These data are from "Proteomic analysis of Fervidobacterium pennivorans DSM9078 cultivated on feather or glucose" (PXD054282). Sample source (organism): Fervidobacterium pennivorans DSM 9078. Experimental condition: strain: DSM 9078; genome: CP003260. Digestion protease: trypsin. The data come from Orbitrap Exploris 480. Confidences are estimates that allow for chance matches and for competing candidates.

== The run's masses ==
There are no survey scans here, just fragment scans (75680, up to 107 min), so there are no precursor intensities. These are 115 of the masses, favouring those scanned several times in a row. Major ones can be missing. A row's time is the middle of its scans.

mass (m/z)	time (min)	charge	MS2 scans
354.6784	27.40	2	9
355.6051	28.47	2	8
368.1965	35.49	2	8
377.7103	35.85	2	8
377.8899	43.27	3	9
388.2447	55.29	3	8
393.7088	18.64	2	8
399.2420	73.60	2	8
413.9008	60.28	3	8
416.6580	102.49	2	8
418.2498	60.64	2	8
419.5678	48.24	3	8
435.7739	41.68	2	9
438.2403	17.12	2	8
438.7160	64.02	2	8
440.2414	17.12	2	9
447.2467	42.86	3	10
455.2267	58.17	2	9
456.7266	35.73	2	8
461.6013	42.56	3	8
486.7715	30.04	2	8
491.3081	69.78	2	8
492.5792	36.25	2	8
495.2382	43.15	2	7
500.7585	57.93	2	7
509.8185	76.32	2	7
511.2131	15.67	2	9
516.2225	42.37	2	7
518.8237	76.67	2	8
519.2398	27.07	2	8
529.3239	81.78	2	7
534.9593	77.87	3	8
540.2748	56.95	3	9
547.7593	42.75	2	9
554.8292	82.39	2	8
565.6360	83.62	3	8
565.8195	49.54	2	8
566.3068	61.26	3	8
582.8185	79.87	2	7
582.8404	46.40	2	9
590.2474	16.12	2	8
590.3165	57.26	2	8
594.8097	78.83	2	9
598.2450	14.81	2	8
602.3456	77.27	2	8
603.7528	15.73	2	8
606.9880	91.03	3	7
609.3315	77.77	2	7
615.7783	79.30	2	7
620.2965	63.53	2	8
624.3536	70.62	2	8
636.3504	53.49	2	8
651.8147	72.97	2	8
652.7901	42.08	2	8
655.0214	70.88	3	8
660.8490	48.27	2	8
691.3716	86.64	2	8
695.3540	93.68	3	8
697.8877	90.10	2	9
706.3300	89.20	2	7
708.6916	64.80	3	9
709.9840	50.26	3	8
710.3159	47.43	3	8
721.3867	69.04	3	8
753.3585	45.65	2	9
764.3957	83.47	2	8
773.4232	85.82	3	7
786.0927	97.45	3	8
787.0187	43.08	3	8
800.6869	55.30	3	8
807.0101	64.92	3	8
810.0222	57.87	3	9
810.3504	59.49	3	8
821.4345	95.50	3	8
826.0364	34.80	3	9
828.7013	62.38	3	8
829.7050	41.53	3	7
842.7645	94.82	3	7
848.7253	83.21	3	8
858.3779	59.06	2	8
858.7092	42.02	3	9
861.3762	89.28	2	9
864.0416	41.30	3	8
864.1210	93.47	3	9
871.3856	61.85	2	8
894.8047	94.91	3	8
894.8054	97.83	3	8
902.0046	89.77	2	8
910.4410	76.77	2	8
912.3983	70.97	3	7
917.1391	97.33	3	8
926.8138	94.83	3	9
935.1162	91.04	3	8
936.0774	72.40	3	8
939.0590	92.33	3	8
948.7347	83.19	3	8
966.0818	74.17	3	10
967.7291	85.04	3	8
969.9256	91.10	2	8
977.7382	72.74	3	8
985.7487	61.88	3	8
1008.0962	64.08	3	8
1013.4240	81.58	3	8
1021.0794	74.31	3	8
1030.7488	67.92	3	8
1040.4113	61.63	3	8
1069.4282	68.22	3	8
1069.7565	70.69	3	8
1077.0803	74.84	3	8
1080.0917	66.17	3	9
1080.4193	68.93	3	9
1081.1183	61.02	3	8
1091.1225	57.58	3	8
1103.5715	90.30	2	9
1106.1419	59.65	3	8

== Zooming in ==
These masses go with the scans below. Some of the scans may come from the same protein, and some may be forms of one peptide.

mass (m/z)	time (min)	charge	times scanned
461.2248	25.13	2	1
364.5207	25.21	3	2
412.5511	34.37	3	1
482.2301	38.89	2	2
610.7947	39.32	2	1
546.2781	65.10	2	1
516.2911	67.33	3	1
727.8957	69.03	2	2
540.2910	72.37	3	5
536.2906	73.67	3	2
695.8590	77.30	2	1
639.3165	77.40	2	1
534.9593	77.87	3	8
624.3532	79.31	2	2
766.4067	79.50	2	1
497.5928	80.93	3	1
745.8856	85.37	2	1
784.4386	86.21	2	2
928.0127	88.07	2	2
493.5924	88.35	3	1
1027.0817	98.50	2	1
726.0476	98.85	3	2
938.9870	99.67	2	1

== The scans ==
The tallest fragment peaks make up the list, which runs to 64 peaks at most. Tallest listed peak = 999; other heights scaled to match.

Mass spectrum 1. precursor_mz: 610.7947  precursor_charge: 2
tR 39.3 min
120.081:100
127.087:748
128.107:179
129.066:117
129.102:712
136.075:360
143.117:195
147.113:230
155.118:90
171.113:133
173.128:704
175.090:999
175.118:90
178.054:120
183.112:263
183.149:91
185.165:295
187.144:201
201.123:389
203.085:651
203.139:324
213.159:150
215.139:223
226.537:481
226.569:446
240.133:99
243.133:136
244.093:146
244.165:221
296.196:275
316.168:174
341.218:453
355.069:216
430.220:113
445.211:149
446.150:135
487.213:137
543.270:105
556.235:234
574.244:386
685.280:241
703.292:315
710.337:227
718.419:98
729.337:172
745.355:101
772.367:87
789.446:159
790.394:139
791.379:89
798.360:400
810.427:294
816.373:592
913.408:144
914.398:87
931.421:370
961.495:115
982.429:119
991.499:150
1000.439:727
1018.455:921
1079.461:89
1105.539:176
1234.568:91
Leading candidate: AMLEKGDADSIA
Reliability: near certain
Ions assigned: 175.090 a2 | 203.085 b2 | 203.139 y2 | 244.093 int GDA | 316.168 b3 | 445.211 b4 | 745.355 b7 | 913.408 b9-18 | 914.398 b9-17 | 931.421 b9 | 1000.439 b10-18 | 1018.455 b10

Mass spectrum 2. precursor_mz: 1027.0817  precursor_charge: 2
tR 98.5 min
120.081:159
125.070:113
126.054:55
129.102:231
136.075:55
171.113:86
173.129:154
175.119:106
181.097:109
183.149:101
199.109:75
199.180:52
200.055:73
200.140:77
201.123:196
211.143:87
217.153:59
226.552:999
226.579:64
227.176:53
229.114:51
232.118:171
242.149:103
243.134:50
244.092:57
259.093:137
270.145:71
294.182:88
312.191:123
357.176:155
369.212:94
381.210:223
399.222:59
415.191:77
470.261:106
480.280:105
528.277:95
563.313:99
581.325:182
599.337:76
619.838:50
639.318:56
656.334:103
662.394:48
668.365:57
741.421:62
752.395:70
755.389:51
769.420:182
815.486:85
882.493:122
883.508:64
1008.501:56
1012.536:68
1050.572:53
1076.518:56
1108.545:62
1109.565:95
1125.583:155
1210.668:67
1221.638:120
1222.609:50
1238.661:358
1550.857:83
Leading candidate: GNKDIQIIENIPTLSVTVV
Reliability: near certain
Ions assigned: 217.153 y2 | 294.182 int IPT-18 | 312.191 int IPT | 357.176 int DIQ | 399.222 int PTLS | 415.191 b4 | 470.261 int DIQI | 528.277 b5 | 599.337 int PTLSVT | 619.838 b11^2+ | 656.334 b6 | 668.365 b12^2+ | 741.421 a7 | 752.395 b7-17 | 769.420 b7 | 815.486 y8 | 882.493 b8 | 1108.545 b10-17 | 1125.583 b10 | 1210.668 a11 | 1221.638 b11-17 | 1238.661 b11

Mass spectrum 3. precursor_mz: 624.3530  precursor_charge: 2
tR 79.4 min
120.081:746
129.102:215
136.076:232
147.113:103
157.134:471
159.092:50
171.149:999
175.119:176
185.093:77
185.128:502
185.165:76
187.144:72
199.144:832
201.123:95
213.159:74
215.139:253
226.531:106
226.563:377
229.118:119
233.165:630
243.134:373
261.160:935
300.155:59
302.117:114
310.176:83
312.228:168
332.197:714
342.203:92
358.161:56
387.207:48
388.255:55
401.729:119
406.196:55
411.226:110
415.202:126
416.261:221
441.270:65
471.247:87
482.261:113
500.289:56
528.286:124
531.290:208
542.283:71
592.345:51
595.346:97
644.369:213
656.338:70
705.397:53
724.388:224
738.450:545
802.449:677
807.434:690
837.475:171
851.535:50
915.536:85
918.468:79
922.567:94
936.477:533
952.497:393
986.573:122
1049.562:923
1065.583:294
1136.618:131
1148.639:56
Leading candidate: VVLEYLDQLR
Reliability: toss-up
Also possible: VVLEYLDQIR (toss-up)
Ions assigned under the best match: 136.076 Y immonium | 171.149 a2 | 175.119 y1 | 199.144 b2 | 312.228 b3 | 342.203 int VLE | 406.196 int LEY | 416.261 y3 | 441.270 b4 | 531.290 y4 | 644.369 y5 | 807.434 y6 | 918.468 y7-18 | 936.477 y7 | 1049.562 y8 | 1148.639 y9

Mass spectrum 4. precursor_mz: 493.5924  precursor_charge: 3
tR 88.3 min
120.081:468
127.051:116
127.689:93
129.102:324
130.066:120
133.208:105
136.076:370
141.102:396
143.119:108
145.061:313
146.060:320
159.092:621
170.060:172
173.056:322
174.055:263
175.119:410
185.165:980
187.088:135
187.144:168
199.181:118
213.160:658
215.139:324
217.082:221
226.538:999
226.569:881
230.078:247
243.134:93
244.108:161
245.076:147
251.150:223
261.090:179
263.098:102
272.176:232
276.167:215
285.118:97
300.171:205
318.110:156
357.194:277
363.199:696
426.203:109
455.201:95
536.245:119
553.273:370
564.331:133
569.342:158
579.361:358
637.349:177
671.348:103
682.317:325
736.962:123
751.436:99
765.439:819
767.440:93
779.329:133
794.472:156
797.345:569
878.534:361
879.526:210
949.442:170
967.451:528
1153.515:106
Leading candidate: VIIWGIDEW[Trp->Kynurenin]STR
Reliability: very likely
Ions assigned: 159.092 W immonium | 175.119 y1 | 185.165 a2 | 213.160 b2 | 276.167 y2 | 357.194 int IWG | 363.199 y3 | 536.245 y4-17 | 553.273 y4 | 569.342 b5 | 682.317 y5 | 779.329 y6-18 | 797.345 y6 | 949.442 y8-18 | 967.451 y8

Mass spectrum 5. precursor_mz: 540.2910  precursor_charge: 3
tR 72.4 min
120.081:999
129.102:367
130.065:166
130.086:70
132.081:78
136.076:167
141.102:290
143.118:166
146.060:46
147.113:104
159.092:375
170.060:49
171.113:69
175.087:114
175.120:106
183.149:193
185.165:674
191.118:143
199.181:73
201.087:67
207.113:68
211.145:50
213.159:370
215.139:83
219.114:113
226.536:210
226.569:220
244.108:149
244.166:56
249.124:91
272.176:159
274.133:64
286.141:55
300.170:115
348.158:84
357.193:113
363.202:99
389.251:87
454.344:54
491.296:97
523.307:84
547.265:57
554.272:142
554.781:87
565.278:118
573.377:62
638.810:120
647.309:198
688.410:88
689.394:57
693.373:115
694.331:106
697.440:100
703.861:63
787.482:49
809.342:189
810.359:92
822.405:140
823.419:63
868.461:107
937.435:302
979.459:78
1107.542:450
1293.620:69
Relative to scan 4, this peptide measures about 140.10 Da heavier. Recurring here: scan 4's b2. Moved by the same mass: that scan's y4 to 693.373 (y5 here), y5 to 822.405 (y6 here), y6 to 937.435 (y7 here), y8 to 1107.542 (y9 here).
Leading candidate: VIIWGIDEW[Oxidation]STRK
Reliability: very likely
Ions assigned: 129.102 y1-18 | 130.086 y1-17 | 147.113 y1 | 159.092 W immonium | 185.165 a2 | 213.159 b2 | 286.141 int GID | 357.193 int IWG | 491.296 y4 | 547.265 int W[Oxidation]STR | 554.272 y9^2+ | 638.810 y10-17^2+ | 647.309 y10^2+ | 693.373 y5 | 703.861 y11^2+ | 822.405 y6 | 937.435 y7 | 1107.542 y9 | 1293.620 y10

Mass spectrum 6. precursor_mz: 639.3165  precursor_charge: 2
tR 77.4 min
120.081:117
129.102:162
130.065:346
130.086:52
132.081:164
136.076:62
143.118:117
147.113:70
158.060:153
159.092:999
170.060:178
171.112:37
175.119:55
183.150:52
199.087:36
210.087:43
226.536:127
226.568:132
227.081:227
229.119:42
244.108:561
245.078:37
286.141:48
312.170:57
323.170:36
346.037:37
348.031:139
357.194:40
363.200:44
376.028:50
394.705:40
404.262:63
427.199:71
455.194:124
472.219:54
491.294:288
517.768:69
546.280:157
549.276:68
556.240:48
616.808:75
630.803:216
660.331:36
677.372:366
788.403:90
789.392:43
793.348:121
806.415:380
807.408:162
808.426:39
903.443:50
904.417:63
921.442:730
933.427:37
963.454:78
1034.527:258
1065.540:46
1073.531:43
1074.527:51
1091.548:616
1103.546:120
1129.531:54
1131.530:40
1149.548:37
Leading candidate: WGIDEWSTRK
Reliability: near certain
Ions assigned: 129.102 y1-18 | 130.086 y1-17 | 143.118 int GI-28 | 147.113 y1 | 159.092 W immonium | 171.112 int GI | 229.119 int ID | 244.108 b2 | 245.078 int DE | 286.141 int GID | 357.194 b3 | 394.705 y6-18^2+ | 404.262 y3 | 472.219 b4 | 491.294 y4 | 517.768 y8^2+ | 546.280 y9^2+ | 630.803 precursor-17^2+ | 677.372 y5 | 788.403 y6-18 | 789.392 y6-17 | 806.415 y6 | 904.417 y7-17 | 921.442 y7 | 1034.527 y8 | 1073.531 y9-18 | 1074.527 y9-17 | 1091.548 y9 | 1131.530 b9

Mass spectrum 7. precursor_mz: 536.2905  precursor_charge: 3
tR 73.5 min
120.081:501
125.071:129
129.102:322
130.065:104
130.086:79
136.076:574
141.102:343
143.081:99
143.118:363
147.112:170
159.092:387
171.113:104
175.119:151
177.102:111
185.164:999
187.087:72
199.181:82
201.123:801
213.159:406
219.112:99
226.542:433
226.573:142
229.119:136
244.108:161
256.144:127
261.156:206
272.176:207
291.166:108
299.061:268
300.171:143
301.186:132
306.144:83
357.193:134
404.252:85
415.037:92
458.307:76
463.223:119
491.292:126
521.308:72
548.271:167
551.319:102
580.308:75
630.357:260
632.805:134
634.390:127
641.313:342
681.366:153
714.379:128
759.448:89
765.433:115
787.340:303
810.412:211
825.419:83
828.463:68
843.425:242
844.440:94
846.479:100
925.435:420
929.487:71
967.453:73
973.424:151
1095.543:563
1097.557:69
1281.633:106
Compared with scan 4, this peptide measures about 128.09 Da heavier. Recurring here: that scan's b2. Shifted by that mass: that scan's y3 to 491.292 (y4 here), y4 to 681.366 (y5 here), y5 to 810.412 (y6 here), y6 to 925.435 (y7 here), y8 to 1095.543 (y9 here).
Leading candidate: VIIWGIDEW[Trp->Kynurenin]STRK
Reliability: very likely
Ions assigned: 129.102 y1-18 | 130.086 y1-17 | 147.112 y1 | 159.092 W immonium | 185.164 a2 | 213.159 b2 | 357.193 int IWG | 463.223 y7^2+ | 491.292 y4 | 548.271 y9^2+ | 632.805 y10-17^2+ | 641.313 y10^2+ | 681.366 y5 | 810.412 y6 | 925.435 y7 | 1095.543 y9

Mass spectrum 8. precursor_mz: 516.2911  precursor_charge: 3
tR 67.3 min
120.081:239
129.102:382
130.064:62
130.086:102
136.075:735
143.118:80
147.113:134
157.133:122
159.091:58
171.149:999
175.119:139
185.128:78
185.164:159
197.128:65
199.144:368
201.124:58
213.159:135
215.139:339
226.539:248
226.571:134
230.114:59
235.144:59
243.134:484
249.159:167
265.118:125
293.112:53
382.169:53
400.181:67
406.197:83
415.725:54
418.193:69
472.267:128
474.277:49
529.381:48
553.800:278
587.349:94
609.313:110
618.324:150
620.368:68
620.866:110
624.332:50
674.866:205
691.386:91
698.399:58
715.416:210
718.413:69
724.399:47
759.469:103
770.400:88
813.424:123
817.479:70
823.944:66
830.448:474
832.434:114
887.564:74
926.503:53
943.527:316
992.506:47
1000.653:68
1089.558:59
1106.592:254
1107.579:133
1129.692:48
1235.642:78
Leading candidate: VVLEYLDQLRGNK
Reliability: toss-up
Also possible: VVLEYLDQIRGNK (toss-up)
Ions assigned under the best match: 129.102 y1-18 | 130.086 y1-17 | 136.075 Y immonium | 147.113 y1 | 171.149 a2 | 185.164 int VL-28 | 199.144 b2 | 213.159 int VL | 215.139 int LE-28 | 243.134 int LE | 265.118 int EY-28 | 293.112 int EY | 406.197 int LEY | 415.725 y7^2+ | 472.267 y8^2+ | 474.277 y4 | 553.800 y9^2+ | 609.313 y10-18^2+ | 618.324 y10^2+ | 674.866 y11^2+ | 698.399 y6-17 | 715.416 y6 | 724.399 y12^2+ | 813.424 y7-17 | 830.448 y7 | 832.434 b7 | 926.503 y8-17 | 943.527 y8 | 1089.558 y9-17 | 1106.592 y9 | 1235.642 y10

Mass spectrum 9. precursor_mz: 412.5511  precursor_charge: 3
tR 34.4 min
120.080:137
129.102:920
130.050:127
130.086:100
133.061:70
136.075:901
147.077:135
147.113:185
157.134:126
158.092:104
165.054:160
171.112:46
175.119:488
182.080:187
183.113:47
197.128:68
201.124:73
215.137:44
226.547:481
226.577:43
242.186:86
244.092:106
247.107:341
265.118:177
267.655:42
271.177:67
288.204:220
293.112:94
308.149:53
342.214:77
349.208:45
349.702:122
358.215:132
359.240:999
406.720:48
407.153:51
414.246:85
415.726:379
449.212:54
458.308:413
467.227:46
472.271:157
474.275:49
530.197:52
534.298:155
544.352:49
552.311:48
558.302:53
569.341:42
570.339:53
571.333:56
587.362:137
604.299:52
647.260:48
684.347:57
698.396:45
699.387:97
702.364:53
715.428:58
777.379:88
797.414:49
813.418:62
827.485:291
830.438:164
Leading candidate: EYLDQLRGNK
Reliability: toss-up
Also possible: EYLDQIRGNK (toss-up)
Ions assigned under the best match: 129.102 y1-18 | 130.086 y1-17 | 136.075 Y immonium | 147.113 y1 | 265.118 a2 | 293.112 b2 | 349.702 y6-17^2+ | 358.215 y6^2+ | 406.720 y7-18^2+ | 415.726 y7^2+ | 472.271 y8^2+ | 474.275 y4 | 570.339 y5-17 | 587.362 y5 | 698.396 y6-17 | 715.428 y6 | 813.418 y7-17 | 830.438 y7

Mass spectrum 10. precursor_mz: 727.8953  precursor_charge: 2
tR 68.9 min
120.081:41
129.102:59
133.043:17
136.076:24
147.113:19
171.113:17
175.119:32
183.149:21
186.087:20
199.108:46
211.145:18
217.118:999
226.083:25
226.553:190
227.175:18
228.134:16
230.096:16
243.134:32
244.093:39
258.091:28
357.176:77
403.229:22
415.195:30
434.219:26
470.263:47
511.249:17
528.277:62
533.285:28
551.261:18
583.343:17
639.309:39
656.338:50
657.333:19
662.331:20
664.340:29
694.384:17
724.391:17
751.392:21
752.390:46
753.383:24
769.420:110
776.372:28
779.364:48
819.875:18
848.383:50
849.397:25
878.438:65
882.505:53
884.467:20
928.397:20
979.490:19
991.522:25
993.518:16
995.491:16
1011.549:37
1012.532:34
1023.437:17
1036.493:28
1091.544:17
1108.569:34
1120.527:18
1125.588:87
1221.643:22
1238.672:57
Against scan 2, this peptide measures about 598.37 Da lighter. Shared peaks include scan 2's b4, b5, b6, b7, b8, b10 and b11. Shifted by that mass: that scan's y8 to 217.118 (y2 here).
Leading candidate: GNKDIQIIENIPT
Reliability: near certain
Ions assigned: 183.149 int IP-28 | 199.108 y2-18 | 211.145 int IP | 217.118 y2 | 226.083 int EN-18 | 227.175 int II | 228.134 int NI | 243.134 int IE | 244.093 int EN | 357.176 int DIQ | 415.195 b4 | 470.263 int DIQI | 511.249 b5-17 | 528.277 b5 | 639.309 b6-17 | 656.338 b6 | 752.390 b7-17 | 769.420 b7 | 882.505 b8 | 1011.549 b9 | 1108.569 b10-17 | 1125.588 b10 | 1221.643 b11-17 | 1238.672 b11

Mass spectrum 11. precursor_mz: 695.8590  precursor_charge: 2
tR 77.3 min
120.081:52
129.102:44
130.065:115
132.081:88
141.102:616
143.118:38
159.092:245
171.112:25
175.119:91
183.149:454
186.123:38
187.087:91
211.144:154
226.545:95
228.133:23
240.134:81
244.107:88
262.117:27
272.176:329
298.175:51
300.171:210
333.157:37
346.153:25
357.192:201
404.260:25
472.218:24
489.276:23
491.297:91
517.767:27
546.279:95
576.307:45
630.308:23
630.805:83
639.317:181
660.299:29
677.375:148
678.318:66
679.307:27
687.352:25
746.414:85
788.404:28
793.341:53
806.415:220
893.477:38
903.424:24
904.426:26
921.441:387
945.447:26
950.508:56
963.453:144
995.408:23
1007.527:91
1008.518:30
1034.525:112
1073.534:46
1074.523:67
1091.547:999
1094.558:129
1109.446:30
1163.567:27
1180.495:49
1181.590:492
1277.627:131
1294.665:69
Relative to scan 6, the neutral mass is about 113.09 Da heavier. Shared peaks include that scan's y4, y5, y6, y7, y8, y8^2+, y9 and y9^2+. Shifted by that mass: that scan's b2 to 357.192 (b3 here).
Leading candidate: IWGIDEWSTRK
Reliability: near certain
Ions assigned: 129.102 y1-18 | 143.118 int GI-28 | 159.092 W immonium | 171.112 int GI | 244.107 int WG | 272.176 a2 | 300.171 b2 | 357.192 b3 | 404.260 y3 | 472.218 int WGID | 491.297 y4 | 517.767 y8^2+ | 546.279 y9^2+ | 630.308 y10-18^2+ | 630.805 y10-17^2+ | 639.317 y10^2+ | 677.375 y5 | 687.352 precursor-17^2+ | 788.404 y6-18 | 806.415 y6 | 903.424 y7-18 | 904.426 y7-18 iso1 | 921.441 y7 | 1034.525 y8 | 1073.534 y9-18 | 1074.523 y9-17 | 1091.547 y9 | 1277.627 y10

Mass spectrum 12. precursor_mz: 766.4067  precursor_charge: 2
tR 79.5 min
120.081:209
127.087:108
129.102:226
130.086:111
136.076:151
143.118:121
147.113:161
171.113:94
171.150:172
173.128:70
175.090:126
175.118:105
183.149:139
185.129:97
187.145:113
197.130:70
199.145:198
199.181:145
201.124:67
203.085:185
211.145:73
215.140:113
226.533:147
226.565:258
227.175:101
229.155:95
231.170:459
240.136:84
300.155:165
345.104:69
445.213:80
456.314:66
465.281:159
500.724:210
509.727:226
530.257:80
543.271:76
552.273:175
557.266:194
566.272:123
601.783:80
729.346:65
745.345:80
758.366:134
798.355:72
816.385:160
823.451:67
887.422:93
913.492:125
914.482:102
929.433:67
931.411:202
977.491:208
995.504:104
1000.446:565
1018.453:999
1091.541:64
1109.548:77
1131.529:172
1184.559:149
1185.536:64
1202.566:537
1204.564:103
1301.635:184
Compared with scan 1, this peptide measures about 311.22 Da heavier. Recurring here: that scan's b2, b4, b7, b9 and b10.
Leading candidate: AMLEKGDADSIAVVL
Reliability: near certain
Ions assigned: 143.118 int AV-28 | 171.113 int AV | 171.150 int VV-28 | 173.128 int SI-28 | 175.090 a2 | 185.129 int IA | 199.145 int VV | 201.124 int SI | 203.085 b2 | 231.170 y2 | 445.213 b4 | 500.724 b10-18^2+ | 509.727 b10^2+ | 557.266 b11-18^2+ | 566.272 b11^2+ | 601.783 b12^2+ | 745.345 b7 | 816.385 b8 | 931.411 b9 | 1000.446 b10-18 | 1018.453 b10 | 1131.529 b11 | 1184.559 b12-18 | 1185.536 b12-17 | 1202.566 b12 | 1301.635 b13

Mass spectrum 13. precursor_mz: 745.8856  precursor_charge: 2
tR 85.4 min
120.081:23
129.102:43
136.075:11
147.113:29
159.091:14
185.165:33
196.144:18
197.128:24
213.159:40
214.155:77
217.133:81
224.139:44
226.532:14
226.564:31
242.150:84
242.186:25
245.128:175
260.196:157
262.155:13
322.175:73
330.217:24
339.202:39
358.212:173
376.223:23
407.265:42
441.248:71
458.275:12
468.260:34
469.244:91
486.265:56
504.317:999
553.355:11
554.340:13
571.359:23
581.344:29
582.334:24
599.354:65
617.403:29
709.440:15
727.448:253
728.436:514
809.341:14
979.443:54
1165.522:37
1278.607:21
Leading candidate: VIIWGIDEW[Oxidation]STR
Reliability: long shot
Ions assigned: 159.091 W immonium | 185.165 a2 | 213.159 b2 | 809.341 y6 | 979.443 y8 | 1165.522 y9 | 1278.607 y10

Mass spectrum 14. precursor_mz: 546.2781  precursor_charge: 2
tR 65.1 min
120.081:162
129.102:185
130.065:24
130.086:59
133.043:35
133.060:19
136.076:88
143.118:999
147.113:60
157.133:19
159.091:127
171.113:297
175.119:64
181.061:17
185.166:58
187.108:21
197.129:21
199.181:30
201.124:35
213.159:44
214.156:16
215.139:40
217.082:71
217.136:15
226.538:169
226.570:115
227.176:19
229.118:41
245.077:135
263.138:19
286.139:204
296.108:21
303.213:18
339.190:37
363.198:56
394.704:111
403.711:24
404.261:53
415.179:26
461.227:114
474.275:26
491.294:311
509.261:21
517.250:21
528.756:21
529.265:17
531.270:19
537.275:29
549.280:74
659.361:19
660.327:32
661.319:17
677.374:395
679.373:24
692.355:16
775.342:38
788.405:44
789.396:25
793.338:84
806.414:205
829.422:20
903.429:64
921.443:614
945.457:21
Relative to scan 6, the neutral mass is about 186.08 Da lighter. Shared peaks include scan 6's y1, y3, y4, y5, y6 and y7. Moved by the same mass: that scan's b3 to 171.113 (b2 here), b4 to 286.139 (b3 here).
Leading candidate: GIDEWSTRK
Reliability: near certain
Ions assigned: 129.102 y1-18 | 130.086 y1-17 | 143.118 a2 | 147.113 y1 | 159.091 W immonium | 171.113 b2 | 201.124 int ID-28 | 217.082 int DE-28 | 229.118 int ID | 245.077 int DE | 286.139 b3 | 303.213 y2 | 339.190 y5^2+ | 394.704 y6-18^2+ | 403.711 y6^2+ | 404.261 y3 | 415.179 b4 | 461.227 y7^2+ | 491.294 y4 | 531.270 int WSTR | 537.275 precursor-18^2+ | 659.361 y5-18 | 677.374 y5 | 788.405 y6-18 | 789.396 y6-17 | 806.414 y6 | 903.429 y7-18 | 921.443 y7

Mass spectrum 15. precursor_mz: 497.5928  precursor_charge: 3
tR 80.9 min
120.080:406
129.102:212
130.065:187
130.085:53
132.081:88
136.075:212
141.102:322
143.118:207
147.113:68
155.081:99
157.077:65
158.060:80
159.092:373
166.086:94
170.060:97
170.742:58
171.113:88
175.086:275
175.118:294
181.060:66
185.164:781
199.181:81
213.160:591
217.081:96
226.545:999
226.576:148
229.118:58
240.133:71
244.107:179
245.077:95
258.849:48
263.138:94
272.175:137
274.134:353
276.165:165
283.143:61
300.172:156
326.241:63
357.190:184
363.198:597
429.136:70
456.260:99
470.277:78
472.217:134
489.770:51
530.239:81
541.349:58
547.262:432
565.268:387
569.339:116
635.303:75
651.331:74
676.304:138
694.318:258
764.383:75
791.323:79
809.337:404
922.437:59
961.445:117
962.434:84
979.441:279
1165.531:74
Compared with scan 5, the neutral mass is about 128.09 Da lighter. Recurring here: scan 5's b2. Shifted by that mass: scan 5's y4 to 363.198 (y3 here), y5 to 565.268 (y4 here), y6 to 694.318 (y5 here), y7 to 809.337 (y6 here), y9 to 979.441 (y8 here).
Leading candidate: VIIWGIDEW[Oxidation]STR
Reliability: very likely
Ions assigned: 143.118 int GI-28 | 159.092 W immonium | 171.113 int GI | 175.118 y1 | 185.164 a2 | 213.160 b2 | 217.081 int DE-28 | 229.118 int ID | 244.107 int WG | 245.077 int DE | 274.134 y4-18^2+ | 276.165 y2 | 283.143 y4^2+ | 326.241 b3 | 357.190 int IWG | 363.198 y3 | 470.277 int IIWG | 472.217 int WGID | 541.349 a5 | 547.262 y4-18 | 565.268 y4 | 569.339 b5 | 676.304 y5-18 | 694.318 y5 | 791.323 y6-18 | 809.337 y6 | 922.437 y7 | 961.445 y8-18 | 962.434 y8-17 | 979.441 y8 | 1165.531 y9

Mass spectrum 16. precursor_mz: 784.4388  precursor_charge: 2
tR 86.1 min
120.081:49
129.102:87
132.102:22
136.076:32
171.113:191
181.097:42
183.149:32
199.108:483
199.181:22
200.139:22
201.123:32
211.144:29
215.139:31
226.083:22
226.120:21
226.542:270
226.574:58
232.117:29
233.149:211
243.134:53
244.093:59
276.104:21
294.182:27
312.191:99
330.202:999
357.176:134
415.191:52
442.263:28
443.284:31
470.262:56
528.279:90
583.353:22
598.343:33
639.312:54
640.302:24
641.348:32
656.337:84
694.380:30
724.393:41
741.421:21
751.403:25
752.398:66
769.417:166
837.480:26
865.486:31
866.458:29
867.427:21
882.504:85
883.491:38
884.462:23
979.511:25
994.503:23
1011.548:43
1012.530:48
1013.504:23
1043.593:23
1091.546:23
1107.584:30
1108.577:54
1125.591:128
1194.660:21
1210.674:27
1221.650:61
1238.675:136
Compared with scan 10, this peptide measures about 113.09 Da heavier. Shared peaks include that scan's b4, b5, b6, b7, b8, b9, b10 and b11. Moved by the same mass: that scan's y2 to 330.202 (y3 here).
Leading candidate: GNKDIQIIENIPTL
Reliability: near certain
Ions assigned: 132.102 y1 | 171.113 int PT-28 | 181.097 int PT-18 | 183.149 int IP-28 | 199.108 int PT | 211.144 int IP | 215.139 y2-18 | 226.083 int EN-18 | 233.149 y2 | 243.134 int IE | 244.093 int EN | 312.191 y3-18 | 330.202 y3 | 357.176 int DIQ | 415.191 b4 | 443.284 y4 | 470.262 int DIQI | 528.279 b5 | 639.312 b6-17 | 656.337 b6 | 741.421 a7 | 751.403 b7-18 | 752.398 b7-17 | 769.417 b7 | 865.486 b8-17 | 882.504 b8 | 1011.548 b9 | 1107.584 b10-18 | 1125.591 b10 | 1210.674 a11 | 1221.650 b11-17 | 1238.675 b11

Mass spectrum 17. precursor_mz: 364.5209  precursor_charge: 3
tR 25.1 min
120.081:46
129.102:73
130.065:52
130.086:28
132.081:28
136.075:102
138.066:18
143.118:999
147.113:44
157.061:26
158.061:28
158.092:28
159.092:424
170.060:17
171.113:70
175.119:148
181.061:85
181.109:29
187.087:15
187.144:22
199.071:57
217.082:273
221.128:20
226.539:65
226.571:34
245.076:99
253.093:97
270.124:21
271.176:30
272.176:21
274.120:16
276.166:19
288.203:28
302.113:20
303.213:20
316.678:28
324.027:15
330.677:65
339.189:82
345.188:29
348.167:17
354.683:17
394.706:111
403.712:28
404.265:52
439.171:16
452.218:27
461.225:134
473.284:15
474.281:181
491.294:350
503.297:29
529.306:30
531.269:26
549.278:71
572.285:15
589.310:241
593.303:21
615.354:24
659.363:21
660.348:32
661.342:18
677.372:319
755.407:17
The same neutral mass as scan 14, at another charge, but 40 min earlier. The peaks in common include that scan's y1, y2, y3, y4, y5, y5^2+, y6^2+ and y7^2+.
Leading candidate: GIDEWSTRK
Reliability: near certain
Ions assigned: 129.102 y1-18 | 130.086 y1-17 | 143.118 a2 | 147.113 y1 | 159.092 W immonium | 171.113 b2 | 217.082 int DE-28 | 245.076 int DE | 274.120 int WS | 303.213 y2 | 330.677 y5-17^2+ | 339.189 y5^2+ | 345.188 int STR | 394.706 y6-18^2+ | 403.712 y6^2+ | 404.265 y3 | 452.218 y7-18^2+ | 461.225 y7^2+ | 473.284 y4-18 | 491.294 y4 | 531.269 int WSTR | 659.363 y5-18 | 660.348 y5-17 | 677.372 y5

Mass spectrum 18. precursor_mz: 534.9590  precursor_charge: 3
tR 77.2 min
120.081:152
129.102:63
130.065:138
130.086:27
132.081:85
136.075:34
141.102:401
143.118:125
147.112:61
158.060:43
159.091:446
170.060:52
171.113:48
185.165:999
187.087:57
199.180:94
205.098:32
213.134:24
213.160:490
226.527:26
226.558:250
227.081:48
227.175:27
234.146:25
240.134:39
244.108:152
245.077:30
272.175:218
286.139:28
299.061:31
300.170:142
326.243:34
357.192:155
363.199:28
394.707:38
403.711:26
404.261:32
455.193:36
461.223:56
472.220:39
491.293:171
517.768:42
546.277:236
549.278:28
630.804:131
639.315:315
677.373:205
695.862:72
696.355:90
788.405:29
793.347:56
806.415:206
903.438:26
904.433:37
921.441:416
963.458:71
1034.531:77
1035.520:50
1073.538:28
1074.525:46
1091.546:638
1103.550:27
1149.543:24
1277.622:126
Compared with scan 7, this peptide measures about 3.99 Da lighter. The peaks in common include scan 7's b2, y1 and y4. Shifted by that mass, divided by the ion's charge: that scan's y5 to 677.373, y6 to 806.415, y7 to 921.441, y7^2+ to 461.223, y9 to 1091.546.
Leading candidate: VIIWGIDEWSTRK
Reliability: near certain
Ions assigned: 129.102 y1-18 | 130.086 y1-17 | 143.118 int GI-28 | 147.112 y1 | 159.091 W immonium | 171.113 int GI | 185.165 a2 | 199.180 int II-28 | 213.160 b2 | 227.175 int II | 244.108 int WG | 245.077 int DE | 272.175 int IW-28 | 286.139 int GID | 300.170 int IW | 326.243 b3 | 357.192 int IWG | 394.707 y6-18^2+ | 403.711 y6^2+ | 404.261 y3 | 461.223 y7^2+ | 472.220 int WGID | 491.293 y4 | 517.768 y8^2+ | 546.277 y9^2+ | 630.804 y10-17^2+ | 639.315 y10^2+ | 677.373 y5 | 695.862 y11^2+ | 788.405 y6-18 | 806.415 y6 | 903.438 y7-18 | 921.441 y7 | 1034.531 y8 | 1073.538 y9-18 | 1074.525 y9-17 | 1091.546 y9 | 1277.622 y10

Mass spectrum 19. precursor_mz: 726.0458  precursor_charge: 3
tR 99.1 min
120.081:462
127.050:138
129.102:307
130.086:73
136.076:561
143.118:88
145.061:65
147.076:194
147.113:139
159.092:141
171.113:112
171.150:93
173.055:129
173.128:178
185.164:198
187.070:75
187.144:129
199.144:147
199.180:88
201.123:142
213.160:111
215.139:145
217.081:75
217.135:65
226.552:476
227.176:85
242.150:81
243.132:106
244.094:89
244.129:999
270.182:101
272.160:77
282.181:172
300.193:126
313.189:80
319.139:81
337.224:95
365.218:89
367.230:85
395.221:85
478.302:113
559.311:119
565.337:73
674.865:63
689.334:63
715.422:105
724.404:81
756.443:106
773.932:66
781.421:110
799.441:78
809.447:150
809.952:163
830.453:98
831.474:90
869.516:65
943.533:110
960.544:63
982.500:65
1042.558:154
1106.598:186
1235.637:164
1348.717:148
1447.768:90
Leading candidate: GDADSIAVVLEYLDQLRGNK
Reliability: near certain
Ions assigned: 129.102 y1-18 | 130.086 y1-17 | 136.076 Y immonium | 145.061 a2 | 147.113 y1 | 173.055 b2 | 244.094 b3 | 244.129 y2-17 | 270.182 int AVV | 272.160 int SIA | 674.865 y11^2+ | 715.422 y6 | 724.404 y12^2+ | 773.932 y13^2+ | 809.447 y14^2+ | 809.952 y14^2+ iso1 | 830.453 y7 | 943.533 y8 | 1106.598 y9 | 1235.637 y10 | 1348.717 y11 | 1447.768 y12

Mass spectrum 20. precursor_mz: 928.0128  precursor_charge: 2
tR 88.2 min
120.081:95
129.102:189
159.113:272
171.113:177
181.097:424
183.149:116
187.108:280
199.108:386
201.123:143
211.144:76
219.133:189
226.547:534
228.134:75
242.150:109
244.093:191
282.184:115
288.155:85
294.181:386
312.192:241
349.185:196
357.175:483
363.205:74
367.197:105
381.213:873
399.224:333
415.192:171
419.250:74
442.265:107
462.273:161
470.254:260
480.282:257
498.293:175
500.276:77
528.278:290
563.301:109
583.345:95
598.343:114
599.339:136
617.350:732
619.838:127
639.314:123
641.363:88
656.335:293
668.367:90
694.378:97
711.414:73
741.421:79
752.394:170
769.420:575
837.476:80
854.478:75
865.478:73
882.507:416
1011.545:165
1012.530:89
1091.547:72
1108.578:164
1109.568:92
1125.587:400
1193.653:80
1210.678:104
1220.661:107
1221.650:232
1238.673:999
Relative to scan 2, this peptide measures about 198.14 Da lighter. Recurring here: that scan's b5, b6, b7, b8, b10, b11, b11^2+ and b12^2+. Moved by the same mass: that scan's y8 to 617.350 (y6 here).
Leading candidate: GNKDIQIIENIPTLSVT
Reliability: near certain
Ions assigned: 159.113 int SV-28 | 171.113 int PT-28 | 181.097 int PT-18 | 183.149 int IP-28 | 187.108 int SV | 199.108 int PT | 201.123 y2-18 | 211.144 int IP | 219.133 y2 | 228.134 int NI | 242.150 int IQ | 244.093 int EN | 288.155 y3-18 | 294.181 int IPT-18 | 312.192 int IPT | 357.175 int DIQ | 399.224 int PTLS | 415.192 b4 | 419.250 y4 | 498.293 int PTLSV | 528.278 b5 | 563.301 b10^2+ | 599.339 y6-18 | 617.350 y6 | 619.838 b11^2+ | 639.314 b6-17 | 656.335 b6 | 668.367 b12^2+ | 741.421 a7 | 752.394 b7-17 | 769.420 b7 | 865.478 b8-17 | 882.507 b8 | 1011.545 b9 | 1125.587 b10 | 1210.678 a11 | 1220.661 b11-18 | 1221.650 b11-17 | 1238.673 b11

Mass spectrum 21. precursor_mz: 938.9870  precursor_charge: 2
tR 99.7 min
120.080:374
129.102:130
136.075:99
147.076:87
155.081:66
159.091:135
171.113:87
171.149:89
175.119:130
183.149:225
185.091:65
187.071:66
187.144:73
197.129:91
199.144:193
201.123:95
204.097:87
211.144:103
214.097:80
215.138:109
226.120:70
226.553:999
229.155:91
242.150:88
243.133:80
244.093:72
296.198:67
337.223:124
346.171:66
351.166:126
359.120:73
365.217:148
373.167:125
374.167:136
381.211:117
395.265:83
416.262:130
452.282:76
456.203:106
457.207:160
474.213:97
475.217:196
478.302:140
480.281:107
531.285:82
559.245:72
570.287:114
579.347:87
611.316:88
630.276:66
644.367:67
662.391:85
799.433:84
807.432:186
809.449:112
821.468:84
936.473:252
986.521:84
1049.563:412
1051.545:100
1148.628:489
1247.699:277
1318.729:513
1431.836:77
Against scan 19, the neutral mass is about 299.16 Da lighter. Recurring here: scan 19's b3. Shifted by that mass: that scan's y6 to 416.262 (y3 here), y7 to 531.285 (y4 here), y8 to 644.367 (y5 here), y9 to 807.432 (y6 here), y10 to 936.473 (y7 here).
Leading candidate: GDADSIAVVLEYLDQLR
Reliability: near certain
Ions assigned: 136.075 Y immonium | 175.119 y1 | 244.093 b3 | 359.120 b4 | 416.262 y3 | 531.285 y4 | 559.245 b6 | 630.276 b7 | 644.367 y5 | 807.432 y6 | 936.473 y7 | 1049.563 y8 | 1148.628 y9 | 1247.699 y10 | 1318.729 y11 | 1431.836 y12

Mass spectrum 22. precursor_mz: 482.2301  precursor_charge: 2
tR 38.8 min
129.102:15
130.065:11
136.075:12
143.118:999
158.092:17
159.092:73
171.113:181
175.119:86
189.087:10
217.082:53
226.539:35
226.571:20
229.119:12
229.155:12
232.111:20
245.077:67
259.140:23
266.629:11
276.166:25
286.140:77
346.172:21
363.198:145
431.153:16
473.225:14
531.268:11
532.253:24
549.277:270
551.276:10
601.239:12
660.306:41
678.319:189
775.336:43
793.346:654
Relative to scan 17, the neutral mass is about 128.10 Da lighter. Shared peaks include that scan's b2. Moved by the same mass: that scan's y2 to 175.119 (y1 here), y3 to 276.166 (y2 here), y4 to 363.198 (y3 here), y5 to 549.277 (y4 here).
Leading candidate: GIDEWSTR
Reliability: near certain
Ions assigned: 143.118 a2 | 158.092 y1-17 | 159.092 W immonium | 171.113 b2 | 175.119 y1 | 189.087 int ST | 217.082 int DE-28 | 229.119 int ID | 245.077 int DE | 259.140 y2-17 | 266.629 y4-17^2+ | 276.166 y2 | 286.140 b3 | 346.172 y3-17 | 363.198 y3 | 431.153 int DEW | 473.225 precursor-18^2+ | 531.268 y4-18 | 532.253 y4-17 | 549.277 y4 | 660.306 y5-18 | 678.319 y5 | 775.336 y6-18 | 793.346 y6

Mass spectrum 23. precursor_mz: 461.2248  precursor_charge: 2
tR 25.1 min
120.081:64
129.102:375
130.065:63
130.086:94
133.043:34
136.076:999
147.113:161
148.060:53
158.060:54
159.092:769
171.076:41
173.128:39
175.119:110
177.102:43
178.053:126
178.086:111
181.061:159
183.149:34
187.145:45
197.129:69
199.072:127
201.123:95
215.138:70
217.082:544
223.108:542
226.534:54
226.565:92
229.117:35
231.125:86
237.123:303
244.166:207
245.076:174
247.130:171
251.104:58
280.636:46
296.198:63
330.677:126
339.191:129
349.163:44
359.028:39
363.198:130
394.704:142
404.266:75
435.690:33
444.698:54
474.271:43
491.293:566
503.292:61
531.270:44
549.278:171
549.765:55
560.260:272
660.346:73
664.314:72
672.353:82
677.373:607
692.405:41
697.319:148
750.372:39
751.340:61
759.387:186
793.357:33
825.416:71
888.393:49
Compared with scan 17, the neutral mass is about 170.11 Da lighter. The peaks in common include scan 17's y1, y3, y4, y5 and y5^2+.
Leading candidate: DEWSTRK
Reliability: very likely
Ions assigned: 129.102 y1-18 | 130.086 y1-17 | 147.113 y1 | 159.092 W immonium | 217.082 a2 | 245.076 b2 | 330.677 y5-17^2+ | 339.191 y5^2+ | 394.704 y6-18^2+ | 404.266 y3 | 474.271 y4-17 | 491.293 y4 | 531.270 int WSTR | 660.346 y5-17 | 677.373 y5

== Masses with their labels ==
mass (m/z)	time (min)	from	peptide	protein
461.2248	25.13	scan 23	DEWSTRK	ABC-type dipeptide transport system, periplasmic component (H9UBI5)
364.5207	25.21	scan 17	GIDEWSTRK	ABC-type dipeptide transport system, periplasmic component (H9UBI5)
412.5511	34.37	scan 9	EYLDQLRGNK (I or L uncertain)	ABC-type dipeptide transport system, periplasmic component (H9UBI5)
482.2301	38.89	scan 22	GIDEWSTR	ABC-type dipeptide transport system, periplasmic component (H9UBI5)
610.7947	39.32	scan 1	AMLEKGDADSIA	ABC-type dipeptide transport system, periplasmic component (H9UBI5)
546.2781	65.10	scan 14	GIDEWSTRK	ABC-type dipeptide transport system, periplasmic component (H9UBI5)
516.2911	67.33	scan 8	VVLEYLDQLRGNK (I or L uncertain)	ABC-type dipeptide transport system, periplasmic component (H9UBI5)
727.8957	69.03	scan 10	GNKDIQIIENIPT	ABC-type dipeptide transport system, periplasmic component (H9UBI5)
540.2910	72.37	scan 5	VIIWGIDEW[Oxidation]STRK	ABC-type dipeptide transport system, periplasmic component (H9UBI5)
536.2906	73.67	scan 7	VIIWGIDEW[Trp->Kynurenin]STRK	ABC-type dipeptide transport system, periplasmic component (H9UBI5)
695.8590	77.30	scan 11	IWGIDEWSTRK	ABC-type dipeptide transport system, periplasmic component (H9UBI5)
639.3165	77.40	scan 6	WGIDEWSTRK	ABC-type dipeptide transport system, periplasmic component (H9UBI5)
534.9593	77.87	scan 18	VIIWGIDEWSTRK	ABC-type dipeptide transport system, periplasmic component (H9UBI5)
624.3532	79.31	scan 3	VVLEYLDQLR (I or L uncertain)	ABC-type dipeptide transport system, periplasmic component (H9UBI5)
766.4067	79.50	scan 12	AMLEKGDADSIAVVL	ABC-type dipeptide transport system, periplasmic component (H9UBI5)
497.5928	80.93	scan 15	VIIWGIDEW[Oxidation]STR	ABC-type dipeptide transport system, periplasmic component (H9UBI5)
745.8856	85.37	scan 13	VIIWGIDEW[Oxidation]STR (only a guess)	ABC-type dipeptide transport system, periplasmic component (H9UBI5), if the peptide is right
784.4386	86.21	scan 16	GNKDIQIIENIPTL	ABC-type dipeptide transport system, periplasmic component (H9UBI5)
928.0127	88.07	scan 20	GNKDIQIIENIPTLSVT	ABC-type dipeptide transport system, periplasmic component (H9UBI5)
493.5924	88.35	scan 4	VIIWGIDEW[Trp->Kynurenin]STR	ABC-type dipeptide transport system, periplasmic component (H9UBI5)
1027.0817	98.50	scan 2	GNKDIQIIENIPTLSVTVV	ABC-type dipeptide transport system, periplasmic component (H9UBI5)
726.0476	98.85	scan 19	GDADSIAVVLEYLDQLRGNK	ABC-type dipeptide transport system, periplasmic component (H9UBI5)
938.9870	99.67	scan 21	GDADSIAVVLEYLDQLR	ABC-type dipeptide transport system, periplasmic component (H9UBI5)

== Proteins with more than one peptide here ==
- Scans 1, 2, 3, 4, 5, 6, 7, 8, 9, 10, 11, 12, 14, 15, 16, 17, 18, 19, 20, 21, 22 and 23: 18 peptides of ABC-type dipeptide transport system, periplasmic component (Ferpe_0761, H9UBI5). These scans cover residues 287-340 of its 615 residues. Scan 13 may belong here too.